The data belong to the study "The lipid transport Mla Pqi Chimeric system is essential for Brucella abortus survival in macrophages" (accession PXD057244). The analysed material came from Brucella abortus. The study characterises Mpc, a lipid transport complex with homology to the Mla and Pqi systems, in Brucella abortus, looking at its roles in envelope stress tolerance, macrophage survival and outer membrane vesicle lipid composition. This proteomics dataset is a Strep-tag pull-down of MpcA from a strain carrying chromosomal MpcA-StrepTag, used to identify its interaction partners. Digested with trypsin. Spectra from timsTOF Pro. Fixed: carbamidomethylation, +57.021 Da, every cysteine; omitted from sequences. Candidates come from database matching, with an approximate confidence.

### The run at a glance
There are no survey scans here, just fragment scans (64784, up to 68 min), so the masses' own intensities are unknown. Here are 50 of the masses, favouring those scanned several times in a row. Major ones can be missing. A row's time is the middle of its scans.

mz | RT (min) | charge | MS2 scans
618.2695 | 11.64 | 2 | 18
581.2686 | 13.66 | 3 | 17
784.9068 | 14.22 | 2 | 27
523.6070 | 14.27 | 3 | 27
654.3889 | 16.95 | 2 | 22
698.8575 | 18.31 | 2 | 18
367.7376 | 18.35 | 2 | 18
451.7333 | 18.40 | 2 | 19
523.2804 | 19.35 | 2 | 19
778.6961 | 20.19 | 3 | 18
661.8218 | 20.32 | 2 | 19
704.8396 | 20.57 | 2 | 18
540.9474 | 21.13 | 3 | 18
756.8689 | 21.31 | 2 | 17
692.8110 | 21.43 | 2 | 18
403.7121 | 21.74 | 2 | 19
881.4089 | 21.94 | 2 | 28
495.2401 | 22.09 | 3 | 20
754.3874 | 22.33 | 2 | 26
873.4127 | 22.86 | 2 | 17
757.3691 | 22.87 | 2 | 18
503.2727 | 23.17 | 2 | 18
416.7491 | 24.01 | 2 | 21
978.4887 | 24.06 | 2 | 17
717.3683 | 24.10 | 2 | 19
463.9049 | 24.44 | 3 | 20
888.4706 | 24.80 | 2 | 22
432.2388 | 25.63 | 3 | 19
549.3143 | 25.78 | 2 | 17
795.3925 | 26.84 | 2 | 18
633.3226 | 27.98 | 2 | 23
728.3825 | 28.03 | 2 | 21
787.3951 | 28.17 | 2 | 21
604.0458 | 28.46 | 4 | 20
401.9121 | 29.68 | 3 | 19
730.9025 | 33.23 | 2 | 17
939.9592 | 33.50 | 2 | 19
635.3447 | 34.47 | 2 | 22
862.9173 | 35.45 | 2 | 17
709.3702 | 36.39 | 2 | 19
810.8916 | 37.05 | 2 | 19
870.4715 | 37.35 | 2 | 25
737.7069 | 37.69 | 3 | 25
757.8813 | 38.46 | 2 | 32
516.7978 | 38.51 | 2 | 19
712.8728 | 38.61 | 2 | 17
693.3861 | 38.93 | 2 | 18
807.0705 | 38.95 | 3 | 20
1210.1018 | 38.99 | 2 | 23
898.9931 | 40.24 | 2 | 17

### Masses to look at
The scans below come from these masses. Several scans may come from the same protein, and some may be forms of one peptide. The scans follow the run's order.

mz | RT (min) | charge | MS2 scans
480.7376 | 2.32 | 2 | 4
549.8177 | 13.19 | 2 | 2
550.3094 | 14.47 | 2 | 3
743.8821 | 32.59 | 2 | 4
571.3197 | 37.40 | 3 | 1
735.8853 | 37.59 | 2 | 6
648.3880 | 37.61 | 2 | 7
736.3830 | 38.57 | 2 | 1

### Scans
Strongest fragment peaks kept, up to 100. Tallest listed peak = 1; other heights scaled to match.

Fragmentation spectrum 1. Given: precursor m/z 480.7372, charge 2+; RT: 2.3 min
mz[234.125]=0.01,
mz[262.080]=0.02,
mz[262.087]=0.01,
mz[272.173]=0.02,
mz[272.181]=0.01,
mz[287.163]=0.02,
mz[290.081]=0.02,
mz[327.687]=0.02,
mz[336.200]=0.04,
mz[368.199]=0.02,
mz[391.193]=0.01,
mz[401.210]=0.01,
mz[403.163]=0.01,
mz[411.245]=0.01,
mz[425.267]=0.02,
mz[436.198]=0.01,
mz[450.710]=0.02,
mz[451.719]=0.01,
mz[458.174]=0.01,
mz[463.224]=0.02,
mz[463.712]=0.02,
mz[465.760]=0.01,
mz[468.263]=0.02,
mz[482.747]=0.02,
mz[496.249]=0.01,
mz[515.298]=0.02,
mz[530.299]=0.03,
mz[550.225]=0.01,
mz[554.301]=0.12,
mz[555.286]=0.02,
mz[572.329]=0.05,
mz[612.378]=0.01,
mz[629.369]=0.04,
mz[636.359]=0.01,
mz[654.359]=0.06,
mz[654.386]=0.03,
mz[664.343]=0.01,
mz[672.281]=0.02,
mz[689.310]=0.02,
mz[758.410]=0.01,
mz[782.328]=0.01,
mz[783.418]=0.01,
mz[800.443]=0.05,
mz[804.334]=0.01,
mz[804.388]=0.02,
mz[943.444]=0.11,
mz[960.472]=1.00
Ions assigned:
272.173: y2
572.329: y5
336.200: y6(2+)
800.443: y7
290.081: b2
689.310: b6
411.245: y3-17
468.263: y4-17
654.359: y6-17
327.687: y6-17(2+)
783.418: y7-17
458.174: b4-18
672.281: b6-17
262.087: a2
960.472: precursor
First choice: CEVSGRPR
Confidence: 99%
From: Small ribosomal subunit protein uS14 (rpsN, Q57CS1)

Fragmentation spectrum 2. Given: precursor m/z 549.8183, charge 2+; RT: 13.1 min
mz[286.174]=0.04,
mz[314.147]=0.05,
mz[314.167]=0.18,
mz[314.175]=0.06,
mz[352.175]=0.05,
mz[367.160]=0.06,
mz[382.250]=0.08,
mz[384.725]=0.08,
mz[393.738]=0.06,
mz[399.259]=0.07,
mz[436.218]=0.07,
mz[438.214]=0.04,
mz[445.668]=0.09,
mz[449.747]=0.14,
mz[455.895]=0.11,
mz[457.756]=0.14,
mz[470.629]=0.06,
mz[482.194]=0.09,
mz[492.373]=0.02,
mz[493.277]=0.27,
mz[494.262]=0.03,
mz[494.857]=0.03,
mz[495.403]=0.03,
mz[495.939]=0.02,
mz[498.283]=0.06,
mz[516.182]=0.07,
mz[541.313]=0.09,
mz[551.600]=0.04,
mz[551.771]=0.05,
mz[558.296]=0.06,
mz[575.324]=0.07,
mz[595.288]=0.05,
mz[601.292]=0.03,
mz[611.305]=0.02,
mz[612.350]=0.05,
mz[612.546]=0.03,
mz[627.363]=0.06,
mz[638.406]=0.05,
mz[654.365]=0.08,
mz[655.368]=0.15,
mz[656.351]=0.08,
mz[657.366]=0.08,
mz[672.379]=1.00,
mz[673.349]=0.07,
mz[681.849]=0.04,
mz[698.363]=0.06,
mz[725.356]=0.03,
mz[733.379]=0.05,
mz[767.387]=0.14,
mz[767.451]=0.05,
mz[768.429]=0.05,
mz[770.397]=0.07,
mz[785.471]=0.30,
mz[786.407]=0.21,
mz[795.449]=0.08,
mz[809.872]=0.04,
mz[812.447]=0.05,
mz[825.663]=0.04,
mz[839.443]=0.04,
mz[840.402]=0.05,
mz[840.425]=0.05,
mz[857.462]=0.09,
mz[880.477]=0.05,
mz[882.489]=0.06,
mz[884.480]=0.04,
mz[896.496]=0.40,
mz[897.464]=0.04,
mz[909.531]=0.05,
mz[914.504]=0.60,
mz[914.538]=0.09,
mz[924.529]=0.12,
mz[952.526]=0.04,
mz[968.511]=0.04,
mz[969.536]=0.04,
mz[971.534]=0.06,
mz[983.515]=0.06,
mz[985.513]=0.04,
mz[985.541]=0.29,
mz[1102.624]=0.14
Ions assigned:
575.324: y5
672.379: y6
785.471: y7
914.504: y8
457.756: y8(2+)
985.541: y9
493.277: y9(2+)
314.167: b3
952.526: b9
558.296: y5-17
654.365: y6-18
767.451: y7-18
768.429: y7-17
384.725: y7-17(2+)
896.496: y8-18
897.464: y8-17
968.511: y9-17
286.174: a3
924.529: a9
541.313: precursor-17(2+)
First choice: LAELPRNSAK
Confidence: 99%
From: Small ribosomal subunit protein uS14 (rpsN, Q57CS1)

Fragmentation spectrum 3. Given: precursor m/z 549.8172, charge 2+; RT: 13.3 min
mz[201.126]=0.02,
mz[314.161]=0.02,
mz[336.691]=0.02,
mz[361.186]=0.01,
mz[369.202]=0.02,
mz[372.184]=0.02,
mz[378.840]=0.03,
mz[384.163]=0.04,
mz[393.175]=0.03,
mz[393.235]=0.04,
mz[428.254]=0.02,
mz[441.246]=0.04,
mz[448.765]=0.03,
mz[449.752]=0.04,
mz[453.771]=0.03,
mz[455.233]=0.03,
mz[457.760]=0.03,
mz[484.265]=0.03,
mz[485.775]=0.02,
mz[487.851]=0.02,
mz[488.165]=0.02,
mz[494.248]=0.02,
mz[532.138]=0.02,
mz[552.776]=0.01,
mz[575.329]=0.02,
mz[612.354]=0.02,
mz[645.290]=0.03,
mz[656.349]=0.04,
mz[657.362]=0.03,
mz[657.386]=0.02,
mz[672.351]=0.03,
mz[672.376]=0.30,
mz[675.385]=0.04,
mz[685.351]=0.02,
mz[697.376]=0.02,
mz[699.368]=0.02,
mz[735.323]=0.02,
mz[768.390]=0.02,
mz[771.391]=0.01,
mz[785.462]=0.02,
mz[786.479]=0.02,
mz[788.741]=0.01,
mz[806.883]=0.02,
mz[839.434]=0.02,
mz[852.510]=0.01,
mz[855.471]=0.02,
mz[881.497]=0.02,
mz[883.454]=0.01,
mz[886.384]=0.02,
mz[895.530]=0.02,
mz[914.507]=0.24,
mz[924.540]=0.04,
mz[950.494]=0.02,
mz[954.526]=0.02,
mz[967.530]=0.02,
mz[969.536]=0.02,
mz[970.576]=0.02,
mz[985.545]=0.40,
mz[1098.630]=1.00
The same precursor as scan 2 and at about the same time. Recurring here: that scan's y5, y6, y7, y8, y8(2+) and y9.
Ions assigned:
575.329: y5
672.376: y6
336.691: y6(2+)
785.462: y7
393.235: y7(2+)
914.507: y8
457.760: y8(2+)
985.545: y9
881.497: b8
441.246: b8(2+)
201.126: y2-17
967.530: y9-18
484.265: y9-18(2+)
1098.630: precursor
First choice: LAELPRNSAK
Confidence: 99%
From: Small ribosomal subunit protein uS14 (rpsN, Q57CS1)

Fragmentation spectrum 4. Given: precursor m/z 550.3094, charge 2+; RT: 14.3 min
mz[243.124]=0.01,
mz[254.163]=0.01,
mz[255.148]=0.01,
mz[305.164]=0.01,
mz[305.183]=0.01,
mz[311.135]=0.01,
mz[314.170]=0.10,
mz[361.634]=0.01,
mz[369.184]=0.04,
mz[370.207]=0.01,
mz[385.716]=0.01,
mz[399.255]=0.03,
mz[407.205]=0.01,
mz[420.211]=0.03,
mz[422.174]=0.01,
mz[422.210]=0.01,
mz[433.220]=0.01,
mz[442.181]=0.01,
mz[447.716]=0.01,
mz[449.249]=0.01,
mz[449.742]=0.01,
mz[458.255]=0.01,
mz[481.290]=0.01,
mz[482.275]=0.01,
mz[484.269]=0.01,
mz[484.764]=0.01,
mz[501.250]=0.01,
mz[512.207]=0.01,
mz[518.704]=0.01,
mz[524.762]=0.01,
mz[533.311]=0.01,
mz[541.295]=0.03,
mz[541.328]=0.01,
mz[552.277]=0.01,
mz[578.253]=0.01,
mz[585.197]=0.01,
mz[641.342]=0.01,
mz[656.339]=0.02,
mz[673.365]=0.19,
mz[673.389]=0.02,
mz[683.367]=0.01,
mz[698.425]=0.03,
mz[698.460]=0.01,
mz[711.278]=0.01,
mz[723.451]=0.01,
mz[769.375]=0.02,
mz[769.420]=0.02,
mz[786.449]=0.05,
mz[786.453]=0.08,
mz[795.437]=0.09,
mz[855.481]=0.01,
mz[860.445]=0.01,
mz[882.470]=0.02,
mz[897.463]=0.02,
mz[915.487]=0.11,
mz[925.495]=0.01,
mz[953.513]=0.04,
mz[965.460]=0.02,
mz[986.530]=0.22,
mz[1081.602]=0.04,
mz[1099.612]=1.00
Against scan 2, the neutral mass is about 0.98 Da heavier. Shared peaks include scan 2's b3. Moved by the same mass, divided by the ion's charge: scan 2's b9 to 953.513, y6 to 673.365, y7 to 786.449, y8 to 915.487, y8(2+) to 458.255.
Ions assigned:
305.183: y3
420.211: y4
673.365: y6
786.449: y7
915.487: y8
458.255: y8(2+)
986.530: y9
314.170: b3
795.437: b7
882.470: b8
953.513: b9
656.339: y6-17
769.420: y7-17
449.249: y8-18(2+)
449.742: y8-17(2+)
484.764: y9-18(2+)
433.220: b8-17(2+)
1099.612: precursor
482.275: LPRN(deam) internal
First choice: LAELPRN(deam)SAK
Confidence: 99%
From: Small ribosomal subunit protein uS14 (rpsN, Q57CS1)

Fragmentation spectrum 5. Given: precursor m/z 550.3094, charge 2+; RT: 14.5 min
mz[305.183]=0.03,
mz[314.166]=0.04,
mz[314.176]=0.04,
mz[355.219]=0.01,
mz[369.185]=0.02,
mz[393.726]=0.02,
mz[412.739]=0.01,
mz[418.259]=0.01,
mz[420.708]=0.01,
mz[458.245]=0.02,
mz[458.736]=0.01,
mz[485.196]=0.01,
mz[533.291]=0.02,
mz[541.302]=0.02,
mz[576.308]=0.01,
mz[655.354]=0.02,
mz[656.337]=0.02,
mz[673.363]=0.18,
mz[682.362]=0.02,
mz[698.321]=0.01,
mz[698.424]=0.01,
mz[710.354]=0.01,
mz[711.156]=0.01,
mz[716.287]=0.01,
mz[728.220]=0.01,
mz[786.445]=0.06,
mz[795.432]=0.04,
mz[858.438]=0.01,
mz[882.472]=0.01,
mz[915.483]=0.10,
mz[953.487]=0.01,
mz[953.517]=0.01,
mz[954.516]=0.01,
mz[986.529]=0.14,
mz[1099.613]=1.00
The same precursor as scan 4 and at about the same time. Recurring here: that scan's b8, b9, y3, y6, y7, y8, y8(2+) and y9.
Ions assigned:
305.183: y3
576.308: y5
673.363: y6
786.445: y7
393.726: y7(2+)
915.483: y8
458.245: y8(2+)
986.529: y9
314.176: b3
795.432: b7
882.472: b8
953.517: b9
655.354: y6-18
656.337: y6-17
541.302: precursor-18(2+)
1099.613: precursor
369.185: PRN(deam) internal
954.516: b9+i
First choice: LAELPRN(deam)SAK
Confidence: 99%
From: Small ribosomal subunit protein uS14 (rpsN, Q57CS1)

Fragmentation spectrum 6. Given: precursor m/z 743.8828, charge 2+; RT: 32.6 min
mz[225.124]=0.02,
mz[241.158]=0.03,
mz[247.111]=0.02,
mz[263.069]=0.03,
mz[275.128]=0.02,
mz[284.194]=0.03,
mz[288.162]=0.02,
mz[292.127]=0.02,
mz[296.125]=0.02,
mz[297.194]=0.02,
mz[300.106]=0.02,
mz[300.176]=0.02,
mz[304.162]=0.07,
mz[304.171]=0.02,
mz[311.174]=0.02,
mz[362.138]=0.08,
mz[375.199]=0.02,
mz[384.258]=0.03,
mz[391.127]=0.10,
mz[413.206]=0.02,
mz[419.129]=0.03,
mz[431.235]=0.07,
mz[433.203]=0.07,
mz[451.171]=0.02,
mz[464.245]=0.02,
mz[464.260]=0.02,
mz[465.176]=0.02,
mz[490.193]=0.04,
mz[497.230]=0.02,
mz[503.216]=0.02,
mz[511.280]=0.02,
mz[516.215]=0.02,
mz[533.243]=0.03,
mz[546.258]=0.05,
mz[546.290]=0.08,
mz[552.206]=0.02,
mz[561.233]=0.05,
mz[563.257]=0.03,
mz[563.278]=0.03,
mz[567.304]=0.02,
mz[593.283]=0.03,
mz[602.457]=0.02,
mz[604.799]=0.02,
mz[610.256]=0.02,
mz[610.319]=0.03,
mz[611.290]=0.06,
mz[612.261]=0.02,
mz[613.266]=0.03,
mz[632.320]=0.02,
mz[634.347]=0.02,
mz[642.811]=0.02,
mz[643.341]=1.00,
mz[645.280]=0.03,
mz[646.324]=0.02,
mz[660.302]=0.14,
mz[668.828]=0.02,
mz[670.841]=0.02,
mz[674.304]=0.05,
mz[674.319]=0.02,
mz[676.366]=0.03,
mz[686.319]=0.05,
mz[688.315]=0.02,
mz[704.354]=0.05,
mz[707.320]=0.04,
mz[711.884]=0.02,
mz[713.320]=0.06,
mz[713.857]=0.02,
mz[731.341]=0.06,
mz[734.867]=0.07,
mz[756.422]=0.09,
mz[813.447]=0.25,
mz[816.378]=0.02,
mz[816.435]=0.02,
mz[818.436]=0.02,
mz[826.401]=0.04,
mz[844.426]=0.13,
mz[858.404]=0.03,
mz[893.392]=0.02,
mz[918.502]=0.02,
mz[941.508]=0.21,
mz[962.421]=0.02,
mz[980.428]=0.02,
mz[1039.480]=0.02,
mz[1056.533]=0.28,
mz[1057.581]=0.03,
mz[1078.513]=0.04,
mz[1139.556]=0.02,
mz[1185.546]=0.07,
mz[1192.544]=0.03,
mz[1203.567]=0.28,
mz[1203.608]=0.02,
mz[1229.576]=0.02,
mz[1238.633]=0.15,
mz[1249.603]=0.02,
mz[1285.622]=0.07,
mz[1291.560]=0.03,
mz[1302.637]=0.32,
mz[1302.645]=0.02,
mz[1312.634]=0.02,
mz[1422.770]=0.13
Ions assigned:
304.162: y2
433.203: y3
546.290: y4
643.341: y5
756.422: y6
813.447: y7
941.508: y8
1056.533: y9
1203.567: y10
1302.637: y11
284.194: b3
431.235: b4
546.258: b5
674.319: b6
731.341: b7
844.426: b8
1312.634: b12
1185.546: y10-18
593.283: y10-18(2+)
1238.633: y11-64
1285.622: y11-17
642.811: y11-18(2+)
610.319: b6-64
713.320: b7-18
826.401: b8-18
646.324: a6
711.884: precursor-64(2+)
734.867: precursor-18(2+)
247.111: VM(ox) internal
263.069: M(ox)D internal
362.138: VM(ox)D internal
391.127: M(ox)DQ internal
490.193: VM(ox)DQ internal
First choice: AIVM(ox)DQGLPLEER
Confidence: 99%
From: Small ribosomal subunit protein uS14 (rpsN, Q57CS1)

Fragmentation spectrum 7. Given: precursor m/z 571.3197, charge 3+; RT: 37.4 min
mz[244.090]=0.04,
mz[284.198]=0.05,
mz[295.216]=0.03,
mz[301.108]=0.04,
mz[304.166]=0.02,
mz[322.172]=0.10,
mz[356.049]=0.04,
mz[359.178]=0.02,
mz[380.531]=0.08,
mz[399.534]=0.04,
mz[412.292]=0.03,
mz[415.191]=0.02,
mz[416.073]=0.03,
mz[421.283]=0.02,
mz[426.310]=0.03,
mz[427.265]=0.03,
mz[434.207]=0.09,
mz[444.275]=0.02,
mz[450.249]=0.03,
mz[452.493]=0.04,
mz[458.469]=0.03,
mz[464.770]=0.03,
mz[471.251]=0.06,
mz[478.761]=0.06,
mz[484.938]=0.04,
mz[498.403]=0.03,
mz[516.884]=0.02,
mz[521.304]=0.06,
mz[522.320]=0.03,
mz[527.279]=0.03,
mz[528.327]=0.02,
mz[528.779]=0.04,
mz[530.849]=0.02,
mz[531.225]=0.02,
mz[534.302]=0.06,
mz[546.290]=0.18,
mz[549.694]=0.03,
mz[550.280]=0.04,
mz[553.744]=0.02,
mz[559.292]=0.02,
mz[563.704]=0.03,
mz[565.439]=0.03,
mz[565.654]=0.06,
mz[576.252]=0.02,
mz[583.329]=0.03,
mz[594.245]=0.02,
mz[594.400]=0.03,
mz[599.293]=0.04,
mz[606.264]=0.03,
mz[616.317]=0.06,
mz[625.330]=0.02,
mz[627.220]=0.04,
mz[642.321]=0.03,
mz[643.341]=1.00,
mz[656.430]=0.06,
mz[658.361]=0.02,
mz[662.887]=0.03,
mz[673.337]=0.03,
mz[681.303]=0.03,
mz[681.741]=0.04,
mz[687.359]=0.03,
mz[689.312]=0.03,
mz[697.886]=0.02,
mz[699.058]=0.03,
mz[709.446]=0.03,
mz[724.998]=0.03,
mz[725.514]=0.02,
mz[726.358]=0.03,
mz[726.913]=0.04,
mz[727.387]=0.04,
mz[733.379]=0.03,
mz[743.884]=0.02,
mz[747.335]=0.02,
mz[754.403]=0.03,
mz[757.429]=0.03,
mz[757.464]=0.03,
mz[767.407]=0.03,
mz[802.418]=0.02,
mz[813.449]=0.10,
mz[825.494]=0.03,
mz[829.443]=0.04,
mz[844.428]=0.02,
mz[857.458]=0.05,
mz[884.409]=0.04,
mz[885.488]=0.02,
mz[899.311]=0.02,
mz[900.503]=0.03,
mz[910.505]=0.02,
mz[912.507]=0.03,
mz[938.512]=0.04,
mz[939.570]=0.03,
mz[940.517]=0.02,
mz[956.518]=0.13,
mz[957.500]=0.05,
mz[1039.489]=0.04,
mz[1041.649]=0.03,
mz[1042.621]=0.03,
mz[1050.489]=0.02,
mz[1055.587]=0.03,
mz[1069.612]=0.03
Against scan 6, the neutral mass is about 225.19 Da heavier. Shared peaks include that scan's y2, y4, y5 and y7. Shifted by that mass: that scan's b7 to 956.518 (b9 here), b8 to 1069.612 (b10 here).
Ions assigned:
304.166: y2
546.290: y4
643.341: y5
322.172: y5(2+)
813.449: y7
471.251: y8(2+)
528.779: y9(2+)
426.310: b4
450.249: b8(2+)
956.518: b9
478.761: b9(2+)
1069.612: b10
415.191: y3-18
625.330: y5-18
1039.489: y9-17
295.216: b3-18
754.403: b7-17
938.512: b9-18
565.654: precursor-17(3+)
284.198: AIV internal
412.292: KAIV internal
First choice: LKAIVMDQGLPLEER
Confidence: 99%
From: Small ribosomal subunit protein uS14 (rpsN, Q57CS1)

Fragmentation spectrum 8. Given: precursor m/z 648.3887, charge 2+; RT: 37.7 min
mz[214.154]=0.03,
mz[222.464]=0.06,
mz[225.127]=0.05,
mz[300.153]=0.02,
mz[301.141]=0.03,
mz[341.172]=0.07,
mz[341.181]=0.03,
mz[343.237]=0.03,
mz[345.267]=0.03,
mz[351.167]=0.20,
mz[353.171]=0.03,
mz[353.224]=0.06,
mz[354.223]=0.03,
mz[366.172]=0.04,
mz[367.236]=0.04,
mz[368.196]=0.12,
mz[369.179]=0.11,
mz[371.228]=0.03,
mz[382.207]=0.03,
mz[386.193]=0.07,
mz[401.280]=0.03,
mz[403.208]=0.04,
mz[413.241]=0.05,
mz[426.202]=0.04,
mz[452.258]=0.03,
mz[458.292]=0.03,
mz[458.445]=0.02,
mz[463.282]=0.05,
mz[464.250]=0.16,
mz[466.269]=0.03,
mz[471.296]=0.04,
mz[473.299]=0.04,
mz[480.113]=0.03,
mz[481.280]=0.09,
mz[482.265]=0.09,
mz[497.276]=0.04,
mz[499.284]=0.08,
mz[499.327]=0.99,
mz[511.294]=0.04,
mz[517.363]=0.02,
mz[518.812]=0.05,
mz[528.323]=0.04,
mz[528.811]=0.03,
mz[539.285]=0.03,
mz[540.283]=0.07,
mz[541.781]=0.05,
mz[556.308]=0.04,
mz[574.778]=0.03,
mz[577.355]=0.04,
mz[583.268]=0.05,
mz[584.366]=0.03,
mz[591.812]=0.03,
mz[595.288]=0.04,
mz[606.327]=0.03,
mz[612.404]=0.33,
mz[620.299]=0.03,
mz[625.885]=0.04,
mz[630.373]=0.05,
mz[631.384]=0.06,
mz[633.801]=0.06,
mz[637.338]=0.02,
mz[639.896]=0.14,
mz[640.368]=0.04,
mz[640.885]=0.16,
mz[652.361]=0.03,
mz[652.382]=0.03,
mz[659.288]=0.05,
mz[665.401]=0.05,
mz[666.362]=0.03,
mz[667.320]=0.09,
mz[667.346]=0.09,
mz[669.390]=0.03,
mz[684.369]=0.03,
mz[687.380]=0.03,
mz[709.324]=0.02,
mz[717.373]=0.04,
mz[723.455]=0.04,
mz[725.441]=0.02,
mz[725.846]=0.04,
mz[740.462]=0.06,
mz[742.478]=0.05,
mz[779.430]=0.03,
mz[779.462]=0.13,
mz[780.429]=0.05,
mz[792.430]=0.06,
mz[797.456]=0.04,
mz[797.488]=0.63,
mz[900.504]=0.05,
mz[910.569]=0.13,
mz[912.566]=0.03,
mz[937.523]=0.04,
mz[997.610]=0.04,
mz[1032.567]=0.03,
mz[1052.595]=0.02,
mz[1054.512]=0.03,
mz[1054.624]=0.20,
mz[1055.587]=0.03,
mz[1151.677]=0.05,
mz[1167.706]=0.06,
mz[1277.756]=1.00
Ions assigned:
499.327: y5
612.404: y6
740.462: y7
797.488: y8
910.569: y9
997.610: y10
1054.624: y11
1167.706: y12
584.366: y12(2+)
499.284: b5
556.308: b6
684.369: b7
797.456: b8
518.812: y11-18(2+)
225.127: b2-17
368.196: b4-18
369.179: b4-17
481.280: b5-18
482.265: b5-17
539.285: b6-17
666.362: b7-18
667.346: b7-17
779.430: b8-18
780.429: b8-17
1032.567: b11-18
214.154: a2
471.296: a5
367.236: IPGV internal
371.228: LGSL internal
First choice: QLGSLGQIPGVVK
Confidence: 99%
From: Small ribosomal subunit protein uS14 (rpsN, Q57CS1)

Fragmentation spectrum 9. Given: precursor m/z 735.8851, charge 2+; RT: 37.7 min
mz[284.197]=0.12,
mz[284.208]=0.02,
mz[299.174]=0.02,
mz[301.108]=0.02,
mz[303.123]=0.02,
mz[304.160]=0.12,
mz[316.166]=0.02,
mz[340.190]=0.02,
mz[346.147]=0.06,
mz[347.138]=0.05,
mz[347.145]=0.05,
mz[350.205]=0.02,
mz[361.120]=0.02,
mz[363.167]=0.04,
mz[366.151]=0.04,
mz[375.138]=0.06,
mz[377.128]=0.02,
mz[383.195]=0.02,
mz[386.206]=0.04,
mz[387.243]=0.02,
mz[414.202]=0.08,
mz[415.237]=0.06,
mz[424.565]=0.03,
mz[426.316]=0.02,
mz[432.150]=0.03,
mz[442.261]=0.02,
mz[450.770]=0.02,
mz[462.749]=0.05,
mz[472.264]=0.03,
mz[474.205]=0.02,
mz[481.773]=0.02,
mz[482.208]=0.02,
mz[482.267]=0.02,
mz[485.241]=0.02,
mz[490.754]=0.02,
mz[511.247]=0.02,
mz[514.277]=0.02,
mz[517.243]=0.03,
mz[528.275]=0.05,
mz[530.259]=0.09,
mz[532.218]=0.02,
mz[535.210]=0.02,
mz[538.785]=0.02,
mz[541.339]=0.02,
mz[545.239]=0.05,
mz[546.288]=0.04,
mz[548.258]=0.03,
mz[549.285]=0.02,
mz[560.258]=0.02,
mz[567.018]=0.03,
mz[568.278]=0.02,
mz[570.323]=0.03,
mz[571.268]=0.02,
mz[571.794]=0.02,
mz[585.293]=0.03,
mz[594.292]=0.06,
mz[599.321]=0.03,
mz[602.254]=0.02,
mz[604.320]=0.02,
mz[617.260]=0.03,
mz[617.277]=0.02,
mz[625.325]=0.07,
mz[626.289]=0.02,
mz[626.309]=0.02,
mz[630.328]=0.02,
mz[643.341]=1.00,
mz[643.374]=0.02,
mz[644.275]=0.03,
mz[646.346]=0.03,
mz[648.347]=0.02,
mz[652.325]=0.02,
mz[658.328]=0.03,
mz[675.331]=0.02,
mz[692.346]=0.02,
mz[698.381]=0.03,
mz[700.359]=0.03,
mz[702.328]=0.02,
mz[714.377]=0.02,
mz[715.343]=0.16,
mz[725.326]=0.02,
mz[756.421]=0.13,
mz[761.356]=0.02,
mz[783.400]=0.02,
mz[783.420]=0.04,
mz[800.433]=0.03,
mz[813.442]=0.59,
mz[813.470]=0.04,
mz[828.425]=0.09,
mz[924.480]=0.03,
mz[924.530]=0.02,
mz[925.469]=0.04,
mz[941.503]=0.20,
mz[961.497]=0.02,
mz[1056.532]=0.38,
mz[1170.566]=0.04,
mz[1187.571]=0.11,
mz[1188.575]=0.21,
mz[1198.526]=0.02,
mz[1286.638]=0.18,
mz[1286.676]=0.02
Compared with scan 6, the neutral mass is about 16.00 Da lighter. Shared peaks include scan 6's b3, y2, y4, y5, y6, y7, y8 and y9. Shifted by that mass: that scan's b4 to 415.237, b5 to 530.259, b6 to 658.328, b7 to 715.343, b8 to 828.425.
Ions assigned:
304.160: y2
546.288: y4
643.341: y5
756.421: y6
813.442: y7
941.503: y8
1056.532: y9
1187.571: y10
594.292: y10(2+)
1286.638: y11
700.359: y12(2+)
284.197: b3
415.237: b4
530.259: b5
658.328: b6
715.343: b7
828.425: b8
925.469: b9
528.275: y4-18
625.325: y5-18
626.309: y5-17
924.480: y8-17
462.749: y8-17(2+)
387.243: a4
630.328: a6
800.433: a8
474.205: VMDQ internal
First choice: AIVMDQGLPLEER
Confidence: 99%
From: Small ribosomal subunit protein uS14 (rpsN, Q57CS1)

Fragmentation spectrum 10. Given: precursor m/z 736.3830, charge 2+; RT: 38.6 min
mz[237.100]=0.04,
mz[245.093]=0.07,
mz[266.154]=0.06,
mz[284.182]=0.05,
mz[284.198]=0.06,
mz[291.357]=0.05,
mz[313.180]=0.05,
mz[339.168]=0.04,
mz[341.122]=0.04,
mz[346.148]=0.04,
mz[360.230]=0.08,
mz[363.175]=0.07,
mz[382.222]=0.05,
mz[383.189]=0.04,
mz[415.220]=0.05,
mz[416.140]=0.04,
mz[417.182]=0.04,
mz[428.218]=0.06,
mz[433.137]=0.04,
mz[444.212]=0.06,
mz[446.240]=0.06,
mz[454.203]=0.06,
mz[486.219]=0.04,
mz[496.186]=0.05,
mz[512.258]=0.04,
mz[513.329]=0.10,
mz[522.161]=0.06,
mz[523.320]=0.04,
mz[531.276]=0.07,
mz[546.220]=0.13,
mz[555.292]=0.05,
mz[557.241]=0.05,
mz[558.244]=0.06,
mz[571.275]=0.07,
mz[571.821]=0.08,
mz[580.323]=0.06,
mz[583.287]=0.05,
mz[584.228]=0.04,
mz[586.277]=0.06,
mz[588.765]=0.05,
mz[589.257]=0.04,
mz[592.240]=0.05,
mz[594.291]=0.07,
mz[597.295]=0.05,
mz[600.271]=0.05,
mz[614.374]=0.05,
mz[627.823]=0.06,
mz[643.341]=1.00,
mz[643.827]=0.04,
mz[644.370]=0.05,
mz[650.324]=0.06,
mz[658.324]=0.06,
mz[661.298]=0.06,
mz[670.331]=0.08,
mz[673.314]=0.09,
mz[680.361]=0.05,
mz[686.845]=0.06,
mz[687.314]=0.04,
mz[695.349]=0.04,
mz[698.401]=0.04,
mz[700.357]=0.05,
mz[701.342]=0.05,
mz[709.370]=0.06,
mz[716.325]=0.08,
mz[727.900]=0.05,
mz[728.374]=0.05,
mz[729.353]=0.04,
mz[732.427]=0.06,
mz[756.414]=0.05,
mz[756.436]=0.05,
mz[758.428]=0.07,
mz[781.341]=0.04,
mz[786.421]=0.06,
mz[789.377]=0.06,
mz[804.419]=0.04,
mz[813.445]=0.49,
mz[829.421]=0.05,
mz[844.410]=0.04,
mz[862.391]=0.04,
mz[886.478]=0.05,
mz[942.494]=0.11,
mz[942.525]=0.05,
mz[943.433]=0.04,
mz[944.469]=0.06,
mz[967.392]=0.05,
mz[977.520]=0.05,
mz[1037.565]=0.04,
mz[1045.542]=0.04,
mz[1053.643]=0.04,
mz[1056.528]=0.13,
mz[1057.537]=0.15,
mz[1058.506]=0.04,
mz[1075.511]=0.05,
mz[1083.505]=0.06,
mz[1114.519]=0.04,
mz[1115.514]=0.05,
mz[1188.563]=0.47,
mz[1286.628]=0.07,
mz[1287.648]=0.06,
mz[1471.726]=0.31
Against scan 9, the neutral mass is about 1.00 Da heavier. The peaks in common include scan 9's b3, y5, y6 and y7. Shifted by that mass: that scan's b7 to 716.325, b8 to 829.421, y8 to 942.494, y9 to 1057.537, y10 to 1188.563.
Ions assigned:
643.341: y5
756.436: y6
813.445: y7
942.494: y8
1057.537: y9
1188.563: y10
1287.648: y11
284.198: b3
716.325: b7
829.421: b8
586.277: y10-17(2+)
512.258: b5-18
346.148: VMD internal
First choice: AIVMDQ(deam)GLPLEER
Confidence: 90%
From: Small ribosomal subunit protein uS14 (rpsN, Q57CS1)

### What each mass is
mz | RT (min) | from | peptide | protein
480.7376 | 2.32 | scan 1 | CEVSGRPR | rpsN
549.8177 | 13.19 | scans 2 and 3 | LAELPRNSAK | rpsN
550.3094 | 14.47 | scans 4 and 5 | LAELPRN(deam)SAK | rpsN
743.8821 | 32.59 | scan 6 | AIVM(ox)DQGLPLEER | rpsN
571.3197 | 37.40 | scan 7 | LKAIVMDQGLPLEER | rpsN
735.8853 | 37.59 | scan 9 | AIVMDQGLPLEER | rpsN
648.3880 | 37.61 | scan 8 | QLGSLGQIPGVVK | rpsN
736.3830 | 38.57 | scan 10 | AIVMDQ(deam)GLPLEER | rpsN

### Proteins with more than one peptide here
- Scans 1, 2, 3, 4, 5, 6, 7, 8, 9 and 10: 5 peptides of Small ribosomal subunit protein uS14 (rpsN, Q57CS1). These scans cover residues 27-41, 48-57, 64-71 and 86-98 of its 101 residues.